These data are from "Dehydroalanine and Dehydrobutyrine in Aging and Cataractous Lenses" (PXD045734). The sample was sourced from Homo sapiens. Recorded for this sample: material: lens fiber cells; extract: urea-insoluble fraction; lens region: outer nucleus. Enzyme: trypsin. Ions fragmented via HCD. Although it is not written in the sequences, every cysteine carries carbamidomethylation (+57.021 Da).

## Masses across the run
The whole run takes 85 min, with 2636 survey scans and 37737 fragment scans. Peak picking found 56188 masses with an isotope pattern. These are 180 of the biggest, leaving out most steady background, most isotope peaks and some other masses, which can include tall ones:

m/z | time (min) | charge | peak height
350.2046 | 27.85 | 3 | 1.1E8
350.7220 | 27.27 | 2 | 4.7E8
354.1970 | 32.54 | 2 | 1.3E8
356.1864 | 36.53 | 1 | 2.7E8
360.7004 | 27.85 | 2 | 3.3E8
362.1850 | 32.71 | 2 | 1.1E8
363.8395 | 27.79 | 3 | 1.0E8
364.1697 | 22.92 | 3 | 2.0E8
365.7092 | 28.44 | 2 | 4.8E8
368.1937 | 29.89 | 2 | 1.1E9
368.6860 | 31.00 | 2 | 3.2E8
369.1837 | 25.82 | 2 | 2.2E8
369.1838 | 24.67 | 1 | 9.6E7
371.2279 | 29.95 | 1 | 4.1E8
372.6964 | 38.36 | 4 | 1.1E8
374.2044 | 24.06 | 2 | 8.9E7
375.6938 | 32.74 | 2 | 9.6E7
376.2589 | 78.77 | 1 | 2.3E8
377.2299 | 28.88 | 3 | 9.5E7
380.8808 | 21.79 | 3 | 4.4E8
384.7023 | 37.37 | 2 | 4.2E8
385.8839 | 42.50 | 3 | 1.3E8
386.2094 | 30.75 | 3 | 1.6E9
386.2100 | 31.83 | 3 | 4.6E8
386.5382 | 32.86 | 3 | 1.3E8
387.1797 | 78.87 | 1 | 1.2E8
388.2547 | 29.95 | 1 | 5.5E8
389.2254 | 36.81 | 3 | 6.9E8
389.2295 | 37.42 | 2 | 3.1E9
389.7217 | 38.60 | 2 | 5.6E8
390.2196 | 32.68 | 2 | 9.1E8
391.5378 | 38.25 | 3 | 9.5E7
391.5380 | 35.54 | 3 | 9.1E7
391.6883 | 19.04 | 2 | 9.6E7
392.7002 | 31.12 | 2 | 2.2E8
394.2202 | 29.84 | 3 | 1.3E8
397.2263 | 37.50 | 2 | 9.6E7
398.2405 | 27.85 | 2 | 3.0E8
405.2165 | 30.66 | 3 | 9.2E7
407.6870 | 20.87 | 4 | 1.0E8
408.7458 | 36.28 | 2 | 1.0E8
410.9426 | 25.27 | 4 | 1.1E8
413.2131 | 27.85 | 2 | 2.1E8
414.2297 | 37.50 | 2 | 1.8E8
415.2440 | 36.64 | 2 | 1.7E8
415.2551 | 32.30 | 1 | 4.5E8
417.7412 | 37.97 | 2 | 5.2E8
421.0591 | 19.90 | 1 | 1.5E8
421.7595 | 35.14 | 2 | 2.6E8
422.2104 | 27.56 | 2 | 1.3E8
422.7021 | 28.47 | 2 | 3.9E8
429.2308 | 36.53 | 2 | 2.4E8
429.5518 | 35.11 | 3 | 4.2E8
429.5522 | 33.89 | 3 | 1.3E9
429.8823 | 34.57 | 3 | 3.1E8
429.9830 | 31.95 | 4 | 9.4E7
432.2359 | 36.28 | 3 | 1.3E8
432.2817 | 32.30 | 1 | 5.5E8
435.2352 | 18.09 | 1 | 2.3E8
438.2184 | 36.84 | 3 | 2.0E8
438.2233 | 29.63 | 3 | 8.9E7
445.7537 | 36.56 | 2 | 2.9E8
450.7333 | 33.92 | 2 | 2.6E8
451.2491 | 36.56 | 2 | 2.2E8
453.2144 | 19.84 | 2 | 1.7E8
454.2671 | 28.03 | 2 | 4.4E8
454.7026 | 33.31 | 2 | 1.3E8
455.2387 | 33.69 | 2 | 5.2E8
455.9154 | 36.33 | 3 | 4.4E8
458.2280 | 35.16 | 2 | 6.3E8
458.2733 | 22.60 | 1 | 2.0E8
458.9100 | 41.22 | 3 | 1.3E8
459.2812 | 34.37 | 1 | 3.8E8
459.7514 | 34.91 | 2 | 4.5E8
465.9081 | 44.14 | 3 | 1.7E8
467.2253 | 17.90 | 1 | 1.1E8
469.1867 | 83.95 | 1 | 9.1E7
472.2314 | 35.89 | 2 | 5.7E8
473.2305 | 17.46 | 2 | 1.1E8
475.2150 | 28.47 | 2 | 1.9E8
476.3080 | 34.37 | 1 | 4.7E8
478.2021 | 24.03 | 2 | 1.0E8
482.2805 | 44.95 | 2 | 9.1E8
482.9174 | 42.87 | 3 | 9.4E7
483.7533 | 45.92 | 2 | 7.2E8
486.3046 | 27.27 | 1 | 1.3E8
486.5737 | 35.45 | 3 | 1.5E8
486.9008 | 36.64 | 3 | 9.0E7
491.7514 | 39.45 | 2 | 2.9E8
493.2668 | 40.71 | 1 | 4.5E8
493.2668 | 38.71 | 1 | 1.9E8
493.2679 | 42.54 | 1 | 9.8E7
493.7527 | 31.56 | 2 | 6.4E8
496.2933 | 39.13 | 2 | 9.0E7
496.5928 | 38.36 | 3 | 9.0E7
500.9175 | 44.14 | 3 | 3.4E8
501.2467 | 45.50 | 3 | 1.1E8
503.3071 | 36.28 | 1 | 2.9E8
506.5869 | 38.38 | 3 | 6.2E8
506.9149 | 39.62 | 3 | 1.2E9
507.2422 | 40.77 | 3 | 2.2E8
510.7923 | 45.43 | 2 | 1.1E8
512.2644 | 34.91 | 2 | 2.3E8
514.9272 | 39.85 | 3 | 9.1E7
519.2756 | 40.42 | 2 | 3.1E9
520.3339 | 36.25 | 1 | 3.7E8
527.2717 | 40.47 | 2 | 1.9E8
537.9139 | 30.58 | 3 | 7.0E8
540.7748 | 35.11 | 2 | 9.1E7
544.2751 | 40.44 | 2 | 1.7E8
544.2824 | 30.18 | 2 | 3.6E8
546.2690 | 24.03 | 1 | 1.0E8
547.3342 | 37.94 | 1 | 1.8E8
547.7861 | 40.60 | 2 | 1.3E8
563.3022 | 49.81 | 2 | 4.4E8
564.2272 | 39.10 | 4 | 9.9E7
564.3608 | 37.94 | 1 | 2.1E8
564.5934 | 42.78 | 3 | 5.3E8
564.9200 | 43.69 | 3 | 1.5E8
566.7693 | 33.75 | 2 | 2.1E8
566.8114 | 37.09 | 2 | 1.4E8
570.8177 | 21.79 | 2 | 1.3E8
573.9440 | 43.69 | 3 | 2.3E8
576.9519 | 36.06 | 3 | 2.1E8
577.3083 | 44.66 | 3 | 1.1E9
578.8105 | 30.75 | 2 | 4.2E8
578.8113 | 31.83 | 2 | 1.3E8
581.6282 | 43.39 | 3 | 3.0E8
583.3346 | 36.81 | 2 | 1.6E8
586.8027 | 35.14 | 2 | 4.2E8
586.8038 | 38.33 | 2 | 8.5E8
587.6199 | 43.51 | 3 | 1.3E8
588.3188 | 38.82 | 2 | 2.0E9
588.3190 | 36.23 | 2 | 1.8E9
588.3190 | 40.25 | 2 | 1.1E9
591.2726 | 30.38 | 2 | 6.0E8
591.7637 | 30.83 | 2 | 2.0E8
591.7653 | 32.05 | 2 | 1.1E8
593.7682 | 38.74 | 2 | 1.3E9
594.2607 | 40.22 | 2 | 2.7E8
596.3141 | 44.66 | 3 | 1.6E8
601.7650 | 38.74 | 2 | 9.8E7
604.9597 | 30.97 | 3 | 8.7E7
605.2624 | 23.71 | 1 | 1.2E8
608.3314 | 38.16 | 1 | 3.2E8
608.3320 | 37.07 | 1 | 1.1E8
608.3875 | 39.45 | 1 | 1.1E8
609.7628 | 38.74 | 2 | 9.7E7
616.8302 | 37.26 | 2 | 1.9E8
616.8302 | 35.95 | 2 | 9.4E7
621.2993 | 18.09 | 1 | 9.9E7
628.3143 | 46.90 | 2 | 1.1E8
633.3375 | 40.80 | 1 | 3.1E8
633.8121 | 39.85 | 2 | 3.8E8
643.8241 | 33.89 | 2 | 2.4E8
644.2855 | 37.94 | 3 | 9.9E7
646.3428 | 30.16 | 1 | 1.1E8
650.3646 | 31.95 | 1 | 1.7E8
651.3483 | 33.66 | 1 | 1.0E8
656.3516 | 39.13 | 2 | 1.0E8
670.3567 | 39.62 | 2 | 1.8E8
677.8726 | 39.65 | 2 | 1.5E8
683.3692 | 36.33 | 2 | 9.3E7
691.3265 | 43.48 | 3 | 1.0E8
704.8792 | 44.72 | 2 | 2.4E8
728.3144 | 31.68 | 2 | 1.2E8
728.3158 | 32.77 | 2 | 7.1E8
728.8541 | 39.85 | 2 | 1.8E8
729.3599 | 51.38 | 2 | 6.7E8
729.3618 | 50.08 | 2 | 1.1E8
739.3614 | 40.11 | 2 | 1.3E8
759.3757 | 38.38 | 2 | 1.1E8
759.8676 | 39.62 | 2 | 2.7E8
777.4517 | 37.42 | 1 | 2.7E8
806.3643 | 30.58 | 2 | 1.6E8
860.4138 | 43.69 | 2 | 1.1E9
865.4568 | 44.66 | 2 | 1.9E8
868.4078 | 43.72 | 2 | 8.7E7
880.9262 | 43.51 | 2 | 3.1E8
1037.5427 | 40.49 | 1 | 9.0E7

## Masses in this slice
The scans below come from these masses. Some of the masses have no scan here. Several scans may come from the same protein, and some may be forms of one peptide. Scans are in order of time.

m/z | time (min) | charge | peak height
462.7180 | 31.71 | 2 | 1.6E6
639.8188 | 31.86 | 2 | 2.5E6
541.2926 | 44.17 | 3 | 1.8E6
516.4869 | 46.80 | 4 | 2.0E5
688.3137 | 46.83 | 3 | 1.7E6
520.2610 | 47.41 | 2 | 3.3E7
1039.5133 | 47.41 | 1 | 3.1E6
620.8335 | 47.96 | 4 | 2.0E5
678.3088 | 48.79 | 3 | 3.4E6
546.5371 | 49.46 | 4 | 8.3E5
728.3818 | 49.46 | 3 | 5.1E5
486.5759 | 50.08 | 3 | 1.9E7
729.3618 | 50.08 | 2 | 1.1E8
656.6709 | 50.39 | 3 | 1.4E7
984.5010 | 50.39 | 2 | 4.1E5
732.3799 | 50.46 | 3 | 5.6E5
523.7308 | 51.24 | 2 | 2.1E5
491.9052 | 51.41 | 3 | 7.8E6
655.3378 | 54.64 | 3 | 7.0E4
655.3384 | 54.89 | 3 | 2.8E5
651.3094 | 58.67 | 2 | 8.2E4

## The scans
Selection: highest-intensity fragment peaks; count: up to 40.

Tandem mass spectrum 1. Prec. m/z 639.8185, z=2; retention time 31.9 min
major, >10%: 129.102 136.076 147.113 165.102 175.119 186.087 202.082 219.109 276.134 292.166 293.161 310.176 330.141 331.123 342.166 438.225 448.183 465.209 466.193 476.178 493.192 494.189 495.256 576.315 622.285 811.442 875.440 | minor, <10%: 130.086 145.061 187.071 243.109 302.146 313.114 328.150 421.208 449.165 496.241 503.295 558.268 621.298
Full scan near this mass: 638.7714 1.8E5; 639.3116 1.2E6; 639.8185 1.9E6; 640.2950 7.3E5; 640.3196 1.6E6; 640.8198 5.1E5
Peak labels: 175.12 = y1 +R | 503.30 = y4 +QSL | 875.44 = y7 +PQM[+15.9949] | 438.23 = y7 2+ | 276.13 = b3 +GAF | 811.44 = y7-CH4SO
Proposed peptide: GAFQPQM[+15.9949]QSLR, 55%; GAFQP[+15.9949]QMQSLR, 5%; something else, 40%
Positional isomers that this scan does not fully resolve.

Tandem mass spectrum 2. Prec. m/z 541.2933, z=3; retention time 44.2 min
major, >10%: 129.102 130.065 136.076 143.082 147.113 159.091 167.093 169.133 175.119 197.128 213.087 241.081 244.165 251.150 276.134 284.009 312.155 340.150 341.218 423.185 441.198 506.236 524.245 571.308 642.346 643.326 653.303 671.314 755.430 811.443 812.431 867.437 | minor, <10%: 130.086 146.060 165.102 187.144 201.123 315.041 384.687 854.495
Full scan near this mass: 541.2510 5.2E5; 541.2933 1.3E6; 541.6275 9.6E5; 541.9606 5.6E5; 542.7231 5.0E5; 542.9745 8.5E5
Peak labels: 147.11 = y1 +K | 244.17 = y2 +P | 341.22 = y3 +P | 571.31 = y5 +TE | 642.35 = y6 +A | 755.43 = y7 +L | 854.50 = y8 +V | 251.15 = b2 +HL | 524.25 = b5 +EGS | 671.31 = b6 +F | 384.69 = b7 2+ +P | 867.44 = b8 +V | 129.10 = y1-H2O | 130.09 = y1-NH3 | 506.24 = b5-H2O | 653.30 = b6-H2O | 169.13 = int PV-CO | 197.13 = int PV
Proposed peptide: HLEGSFPVLATEPPK, 99%

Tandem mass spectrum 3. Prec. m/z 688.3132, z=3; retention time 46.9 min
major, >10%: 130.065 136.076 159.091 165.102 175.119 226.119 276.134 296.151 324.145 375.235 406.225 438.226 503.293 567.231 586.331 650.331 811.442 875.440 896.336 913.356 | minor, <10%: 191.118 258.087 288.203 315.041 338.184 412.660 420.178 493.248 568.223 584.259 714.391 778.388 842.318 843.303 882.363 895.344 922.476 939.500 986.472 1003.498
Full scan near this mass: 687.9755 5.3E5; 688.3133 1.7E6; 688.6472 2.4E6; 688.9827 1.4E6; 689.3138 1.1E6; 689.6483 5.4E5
Peak labels: 175.12 = y1 +R | 288.20 = y2 +L | 375.24 = y3 +S | 503.29 = y4 +Q | 650.33 = y5 +M[+15.9949] | 778.39 = y6 +Q | 875.44 = y7 +P | 438.23 = y7 2+ | 1003.50 = y8 +Q | 324.15 = b2 +HW | 567.23 = b4 +NE | 842.32 = b6 +W[+31.9898]G | 913.36 = b7 +A | 586.33 = y5-CH4SO | 714.39 = y6-CH4SO | 811.44 = y7-CH4SO | 406.23 = y7-CH4SO 2+ | 939.50 = y8-CH4SO | 986.47 = y8-NH3 | 493.25 = y8-H2O 2+ | 420.18 = b3-H2O | 412.66 = b6-H2O 2+ | 895.34 = b7-H2O | 896.34 = b7-NH3 | 296.15 = a2 | 226.12 = int QP | 276.13 = int FQ | 159.09 = immonium W
Proposed peptide: HWNEW[+31.9898]GAFQPQM[+15.9949]QSLR, 85%; something else, 15%

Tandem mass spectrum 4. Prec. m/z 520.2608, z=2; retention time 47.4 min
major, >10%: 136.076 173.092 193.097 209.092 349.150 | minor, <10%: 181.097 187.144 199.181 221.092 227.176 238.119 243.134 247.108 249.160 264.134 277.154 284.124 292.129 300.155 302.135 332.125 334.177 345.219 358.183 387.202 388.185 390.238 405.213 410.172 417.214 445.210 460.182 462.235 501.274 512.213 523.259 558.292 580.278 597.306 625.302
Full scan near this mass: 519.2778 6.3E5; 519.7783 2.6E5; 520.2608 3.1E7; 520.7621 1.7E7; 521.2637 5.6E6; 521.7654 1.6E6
Peak labels: 173.09 = y2 +PG | 302.14 = y3 +E | 221.09 = b2 +GY | 349.15 = b3 +Q | 512.21 = b4 +Y | 625.30 = b5 +L | 284.12 = y3-H2O | 332.13 = b3-NH3 | 193.10 = a2 | 597.31 = a5 | 199.18 = int LL-CO | 227.18 = int LL | 243.13 = int LE | 249.16 = int YL-CO | 264.13 = int YQ-CO | 277.15 = int YL | 292.13 = int YQ | 390.24 = int YLL | 405.21 = int QYL | 136.08 = immonium Y
Proposed peptide: GYQYLLEPG, 99%

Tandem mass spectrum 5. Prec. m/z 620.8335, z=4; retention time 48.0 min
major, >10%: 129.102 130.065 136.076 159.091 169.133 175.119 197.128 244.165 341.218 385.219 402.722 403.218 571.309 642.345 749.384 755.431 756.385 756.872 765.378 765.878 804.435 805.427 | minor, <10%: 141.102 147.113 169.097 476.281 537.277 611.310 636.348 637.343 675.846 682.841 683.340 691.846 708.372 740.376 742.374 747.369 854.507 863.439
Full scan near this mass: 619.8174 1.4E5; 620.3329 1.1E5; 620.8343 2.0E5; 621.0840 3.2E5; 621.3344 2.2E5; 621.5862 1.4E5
Compared with scan 2, this peptide measures about 858.45 Da heavier. Shared peaks include scan 2's y1, y2, y3, y5, y6 and y7.
Peak labels: 147.11 = y1 +K | 244.17 = y2 +P | 341.22 = y3 +P | 571.31 = y5 +TE | 642.35 = y6 +A | 755.43 = y7 +L | 476.28 = y9 2+ +PV | 385.22 = b3 +LRD | 691.85 = b11 2+ | 765.38 = b12 2+ +F | 863.44 = b14 2+ +PV | 129.10 = y1-H2O | 611.31 = b9-NH3 2+ | 682.84 = b11-H2O 2+ | 756.87 = b12-NH3 2+ | 169.13 = int PV-CO | 197.13 = int PV | 159.09 = immonium W | 683.34 = b11-H2O 2+ 13C | 765.88 = b12 2+ 13C
Proposed peptide: LRDKQW[+31.9898]HLEGSFPVLATEPPK, 75%; something else, 25%

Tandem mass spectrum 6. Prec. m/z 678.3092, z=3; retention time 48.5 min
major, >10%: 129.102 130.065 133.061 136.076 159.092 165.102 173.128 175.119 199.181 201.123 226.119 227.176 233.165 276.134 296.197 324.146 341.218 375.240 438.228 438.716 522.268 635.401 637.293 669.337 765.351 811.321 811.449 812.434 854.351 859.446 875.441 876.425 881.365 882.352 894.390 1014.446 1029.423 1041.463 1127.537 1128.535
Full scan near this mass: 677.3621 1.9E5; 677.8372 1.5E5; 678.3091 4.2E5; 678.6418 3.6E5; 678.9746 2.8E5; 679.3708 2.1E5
Peak labels: 175.12 = y1 +R | 876.43 = y7 | 438.72 = y7 2+ | 324.15 = b2 +HW | 811.32 = b6 | 882.35 = b7 +A | 1029.42 = b8 +F | 276.13 = int GAF | 159.09 = immonium W
Proposed peptide: HWN[+0.9840]EWGAFQPQM[+15.9949]Q[+0.9840]SLR, 45%; HWN[+0.9840]EWGAFQPQ[+0.9840]M[+15.9949]QSLR, 35%; something else, 20%
Positional isomers that this scan does not fully resolve.

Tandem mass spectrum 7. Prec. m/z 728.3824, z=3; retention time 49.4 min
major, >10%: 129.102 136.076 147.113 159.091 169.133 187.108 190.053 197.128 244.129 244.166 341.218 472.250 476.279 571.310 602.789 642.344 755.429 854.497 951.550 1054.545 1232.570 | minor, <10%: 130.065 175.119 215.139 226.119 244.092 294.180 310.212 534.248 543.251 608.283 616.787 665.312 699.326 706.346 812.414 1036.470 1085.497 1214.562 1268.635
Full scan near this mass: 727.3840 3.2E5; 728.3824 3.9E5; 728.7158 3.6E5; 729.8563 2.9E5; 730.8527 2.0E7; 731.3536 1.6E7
Relative to scan 2, this peptide measures about 561.27 Da heavier. Shared peaks include scan 2's y1, y2, y3, y5, y6, y7 and y8. Moved by the same mass, divided by the ion's charge: scan 2's b2 to 812.41 (b6 here), b5 to 1085.50 (b9 here), b6 to 1232.57 (b10 here), b7 2+ to 665.31 (b11 2+ here).
Peak labels: 147.11 = y1 +K | 244.17 = y2 +P | 341.22 = y3 +P | 571.31 = y5 +TE | 642.34 = y6 +A | 755.43 = y7 +L | 854.50 = y8 +V | 951.55 = y9 +P | 476.28 = y9 2+ | 244.13 = b2 +DK | 699.33 = b5 +QW[+3.9949]H | 812.41 = b6 +L | 1085.50 = b9 +EGS | 543.25 = b9 2+ | 1232.57 = b10 +F | 616.79 = b10 2+ | 665.31 = b11 2+ +P | 129.10 = y1-H2O | 226.12 = b2-H2O | 534.25 = b9-H2O 2+ | 1214.56 = b10-H2O | 169.13 = int PV-CO | 197.13 = int PV | 310.21 = int PVL | 159.09 = immonium W
Proposed peptide: DKQW[+3.9949]HLEGSFPVLATEPPK, 85%; something else, 15%

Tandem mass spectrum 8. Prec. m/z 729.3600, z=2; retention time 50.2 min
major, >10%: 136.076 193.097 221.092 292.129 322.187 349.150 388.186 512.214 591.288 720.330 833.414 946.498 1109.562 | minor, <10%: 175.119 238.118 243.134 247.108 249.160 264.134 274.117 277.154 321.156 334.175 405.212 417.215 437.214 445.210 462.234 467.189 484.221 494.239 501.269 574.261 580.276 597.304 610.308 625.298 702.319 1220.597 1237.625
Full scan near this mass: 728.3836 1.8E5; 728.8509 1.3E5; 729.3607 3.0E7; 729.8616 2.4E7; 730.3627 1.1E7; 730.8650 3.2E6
Compared with scan 4, this peptide measures about 418.20 Da heavier. Recurring here: scan 4's b2, b3, b4 and b5. Shifted by that mass: scan 4's y2 to 591.29 (y5 here), y3 to 720.33 (y6 here).
Peak labels: 175.12 = y1 +R | 322.19 = y2 +F | 437.21 = y3 +D | 494.24 = y4 +G | 591.29 = y5 +P | 720.33 = y6 +E | 833.41 = y7 +L | 417.22 = y7 2+ | 946.50 = y8 +L | 1109.56 = y9 +Y | 1237.63 = y10 +Q | 221.09 = b2 +GY | 349.15 = b3 +Q | 512.21 = b4 +Y | 625.30 = b5 +L | 574.26 = y5-NH3 | 702.32 = y6-H2O | 1220.60 = y10-NH3 | 610.31 = y10-H2O 2+ | 193.10 = a2 | 321.16 = a3 | 484.22 = a4 | 597.30 = a5 | 243.13 = int LE | 249.16 = int YL-CO | 264.13 = int YQ-CO | 277.15 = int YL | 292.13 = int YQ | 405.21 = int QYL | 136.08 = immonium Y
Proposed peptide: GYQYLLEPGDFR, 99%

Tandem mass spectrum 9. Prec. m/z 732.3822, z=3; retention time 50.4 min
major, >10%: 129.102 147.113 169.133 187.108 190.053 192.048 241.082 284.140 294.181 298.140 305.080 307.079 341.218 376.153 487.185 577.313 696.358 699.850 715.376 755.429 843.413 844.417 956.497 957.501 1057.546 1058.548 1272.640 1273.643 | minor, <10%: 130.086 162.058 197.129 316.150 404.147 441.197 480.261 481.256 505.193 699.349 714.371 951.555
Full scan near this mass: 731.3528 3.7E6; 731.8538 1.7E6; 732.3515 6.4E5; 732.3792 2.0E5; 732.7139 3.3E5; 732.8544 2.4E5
Peak labels: 147.11 = y1 +K | 341.22 = y3 +PP | 755.43 = y7 | 951.56 = y9 +PV | 129.10 = y1-H2O | 130.09 = y1-NH3
Proposed peptide: DKQWH[+15.9949]LEGSFPVLATEPPK, 20%; DKQW[+15.9949]HLEGSFPVLATEPPK, 15%; something else, 65%
Positional isomers that this scan does not fully resolve.

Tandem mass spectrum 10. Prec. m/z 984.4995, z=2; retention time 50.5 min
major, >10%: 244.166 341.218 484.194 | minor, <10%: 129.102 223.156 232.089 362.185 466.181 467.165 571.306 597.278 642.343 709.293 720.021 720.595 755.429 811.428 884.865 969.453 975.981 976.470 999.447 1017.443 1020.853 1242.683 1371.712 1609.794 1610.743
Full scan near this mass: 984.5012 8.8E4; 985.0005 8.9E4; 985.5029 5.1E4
Against scan 2, this peptide measures about 346.13 Da heavier. Shared peaks include scan 2's y2, y3, y5, y6 and y7. Shifted by that mass: that scan's b2 to 597.28 (b4 here), b6 to 1017.44 (b8 here).
Peak labels: 244.17 = y2 +PK | 341.22 = y3 +P | 571.31 = y5 +TE | 642.34 = y6 +A | 755.43 = y7 +L | 1242.68 = y12 | 1371.71 = y13 +E | 811.43 = y15 2+ +HL | 484.19 = b3 +QW[+31.9898]H | 597.28 = b4 +L | 1017.44 = b8 | 129.10 = y1-H2O | 466.18 = b3-H2O | 467.17 = b3-NH3 | 709.29 = b5-NH3 | 1610.74 = b14-NH3 | 975.98 = prec-NH3 2+
Proposed peptide: QW[+31.9898]HLEGSFPVLATEPPK, 90%

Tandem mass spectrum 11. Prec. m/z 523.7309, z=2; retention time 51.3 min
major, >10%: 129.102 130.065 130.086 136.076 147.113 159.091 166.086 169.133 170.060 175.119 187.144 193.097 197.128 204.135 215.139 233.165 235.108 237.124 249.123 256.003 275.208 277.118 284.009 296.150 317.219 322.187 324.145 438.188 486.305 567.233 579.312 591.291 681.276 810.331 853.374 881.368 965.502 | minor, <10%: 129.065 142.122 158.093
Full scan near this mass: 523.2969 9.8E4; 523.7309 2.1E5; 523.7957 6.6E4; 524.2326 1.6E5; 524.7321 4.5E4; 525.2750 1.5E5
Peak labels: 166.09 = y1 +F | 237.12 = y2 +A | 324.15 = b2 +HW | 438.19 = b3 +N | 567.23 = b4 +E | 810.33 = b6 +WG | 881.37 = b7 +A | 296.15 = a2 | 853.37 = a7 | 159.09 = immonium W
Proposed peptide: HWNEWGAF, 98%

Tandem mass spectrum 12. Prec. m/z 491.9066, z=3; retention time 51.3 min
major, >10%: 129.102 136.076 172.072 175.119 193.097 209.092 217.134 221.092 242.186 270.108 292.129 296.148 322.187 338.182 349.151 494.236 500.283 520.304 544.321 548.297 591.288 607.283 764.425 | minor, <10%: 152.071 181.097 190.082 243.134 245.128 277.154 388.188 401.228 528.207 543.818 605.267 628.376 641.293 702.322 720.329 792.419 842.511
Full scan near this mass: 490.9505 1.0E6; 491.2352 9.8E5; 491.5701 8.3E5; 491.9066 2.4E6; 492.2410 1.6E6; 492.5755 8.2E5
Peak labels: none
Proposed peptide: unknown

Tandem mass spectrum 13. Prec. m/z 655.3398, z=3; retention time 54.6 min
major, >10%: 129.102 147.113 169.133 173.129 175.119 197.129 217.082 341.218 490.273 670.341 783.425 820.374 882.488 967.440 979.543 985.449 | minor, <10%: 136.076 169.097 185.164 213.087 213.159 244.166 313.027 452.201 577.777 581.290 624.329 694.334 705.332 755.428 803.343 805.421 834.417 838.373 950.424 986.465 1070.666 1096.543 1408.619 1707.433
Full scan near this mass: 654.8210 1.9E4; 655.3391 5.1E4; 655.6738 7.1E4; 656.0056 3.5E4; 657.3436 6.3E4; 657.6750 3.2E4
Compared with scan 2, this peptide measures about 342.14 Da heavier. Recurring here: that scan's y1, y2 and y3.
Peak labels: 147.11 = y1 +K | 244.17 = y2 +P | 341.22 = y3 +P | 670.34 = y6 +AT[+27.9949]E | 783.43 = y7 +L | 882.49 = y8 +V | 979.54 = y9 +P | 490.27 = y9 2+ | 452.20 = b3 +QWH | 694.33 = b5 +LE | 838.37 = b7 +GS | 985.45 = b8 +F | 129.10 = y1-H2O | 581.29 = y5-H2O | 820.37 = b7-H2O | 967.44 = b8-H2O | 169.13 = int PV-CO | 185.16 = int VL-CO | 197.13 = int PV | 213.16 = int VL
Proposed peptide: QWHLEGSFPVLAT[+27.9949]EPPK, 85%; something else, 15%

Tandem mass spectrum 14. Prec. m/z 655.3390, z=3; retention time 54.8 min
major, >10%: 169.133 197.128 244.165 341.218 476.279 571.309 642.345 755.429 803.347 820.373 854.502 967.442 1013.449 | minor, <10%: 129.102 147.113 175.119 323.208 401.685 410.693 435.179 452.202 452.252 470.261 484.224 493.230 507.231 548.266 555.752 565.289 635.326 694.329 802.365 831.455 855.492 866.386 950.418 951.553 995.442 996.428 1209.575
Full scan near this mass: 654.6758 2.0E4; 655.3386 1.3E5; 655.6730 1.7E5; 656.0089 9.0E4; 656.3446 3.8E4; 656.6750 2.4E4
Same precursor as scan 13 and at about the same time. A modification may sit on another residue here, which would move the fragments between the two sites. The peaks in common include that scan's b3, b5, y1, y2 and y3.
Peak labels: 147.11 = y1 +K | 244.17 = y2 +P | 341.22 = y3 +P | 470.26 = y4 +E | 571.31 = y5 +T | 642.35 = y6 +A | 755.43 = y7 +L | 854.50 = y8 +V | 951.55 = y9 +P | 476.28 = y9 2+ | 452.20 = b3 +QWH | 565.29 = b4 +L | 694.33 = b5 +E | 866.39 = b7 +GS[+27.9949] | 1013.45 = b8 +F | 507.23 = b8 2+ | 555.75 = b9 2+ +P | 1209.58 = b10 +V | 129.10 = y1-H2O | 323.21 = y3-H2O | 452.25 = y4-H2O | 435.18 = b3-NH3 | 548.27 = b4-NH3 | 995.44 = b8-H2O | 996.43 = b8-NH3 | 169.13 = int PV-CO | 197.13 = int PV
Proposed peptide: QWHLEGS[+27.9949]FPVLATEPPK, 85%; something else, 15%

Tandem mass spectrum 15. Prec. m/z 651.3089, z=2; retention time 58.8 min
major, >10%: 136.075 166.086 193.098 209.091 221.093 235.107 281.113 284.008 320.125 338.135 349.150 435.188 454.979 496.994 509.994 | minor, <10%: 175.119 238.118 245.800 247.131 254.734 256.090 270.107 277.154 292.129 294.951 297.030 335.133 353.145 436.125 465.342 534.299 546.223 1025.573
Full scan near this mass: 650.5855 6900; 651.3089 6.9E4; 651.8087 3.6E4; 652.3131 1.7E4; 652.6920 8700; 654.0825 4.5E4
Relative to scan 8, this peptide measures about 156.10 Da lighter. The peaks in common include that scan's b2 and b3. Shifted by that mass: that scan's y2 to 166.09 (y1 here), y3 to 281.11 (y2 here), y4 to 338.14 (y3 here), y5 to 435.19 (y4 here).
Peak labels: 166.09 = y1 +F | 281.11 = y2 +D | 338.14 = y3 +G | 435.19 = y4 +P | 221.09 = b2 +GY | 349.15 = b3 +Q | 320.13 = y3-H2O | 546.22 = y5-H2O | 193.10 = a2 | 270.11 = int PGD | 277.15 = int YL | 292.13 = int YQ | 136.08 = immonium Y
Proposed peptide: GYQYLLEPGDF, 99%

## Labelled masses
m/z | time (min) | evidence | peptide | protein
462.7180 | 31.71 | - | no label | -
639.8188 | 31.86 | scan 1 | GAFQPQM[+15.9949]QSLR (uncertain) | CRYBB1, if the peptide is right
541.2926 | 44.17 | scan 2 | HLEGSFPVLATEPPK | CRYBB1
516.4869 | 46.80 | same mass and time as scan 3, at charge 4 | HWNEW[+31.9898]GAFQPQM[+15.9949]QSLR | CRYBB1
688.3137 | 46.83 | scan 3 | HWNEW[+31.9898]GAFQPQM[+15.9949]QSLR | CRYBB1
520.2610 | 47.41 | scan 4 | GYQYLLEPG | CRYBB1
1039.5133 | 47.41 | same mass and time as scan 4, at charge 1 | GYQYLLEPG | CRYBB1
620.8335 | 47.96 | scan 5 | LRDKQW[+31.9898]HLEGSFPVLATEPPK (uncertain) | CRYBB1, if the peptide is right
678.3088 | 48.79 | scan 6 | HWN[+0.9840]EWGAFQPQM[+15.9949]Q[+0.9840]SLR (only a guess) | CRYBB1, if the peptide is right
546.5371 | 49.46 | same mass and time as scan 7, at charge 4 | DKQW[+3.9949]HLEGSFPVLATEPPK | CRYBB1
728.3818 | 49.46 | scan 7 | DKQW[+3.9949]HLEGSFPVLATEPPK | CRYBB1
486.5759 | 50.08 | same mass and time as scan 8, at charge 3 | GYQYLLEPGDFR | CRYBB1
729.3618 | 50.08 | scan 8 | GYQYLLEPGDFR | CRYBB1
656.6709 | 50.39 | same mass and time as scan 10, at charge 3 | QW[+31.9898]HLEGSFPVLATEPPK | CRYBB1
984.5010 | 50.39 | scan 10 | QW[+31.9898]HLEGSFPVLATEPPK | CRYBB1
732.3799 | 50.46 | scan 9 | DKQWH[+15.9949]LEGSFPVLATEPPK (only a guess) | CRYBB1, if the peptide is right
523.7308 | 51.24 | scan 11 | HWNEWGAF | CRYBB1
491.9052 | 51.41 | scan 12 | no label | -
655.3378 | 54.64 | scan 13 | QWHLEGSFPVLAT[+27.9949]EPPK | CRYBB1
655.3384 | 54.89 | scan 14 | QWHLEGS[+27.9949]FPVLATEPPK | CRYBB1
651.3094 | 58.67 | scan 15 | GYQYLLEPGDF | CRYBB1

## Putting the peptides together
- Scans 2, 3, 4, 7, 8, 10, 11, 13, 14 and 15: 8 peptides of Beta-crystallin B1 (CRYBB1, P53674). These scans cover residues 203-230 and 234-252 of its 252 residues. Scans 1, 5, 6 and 9 may belong here too.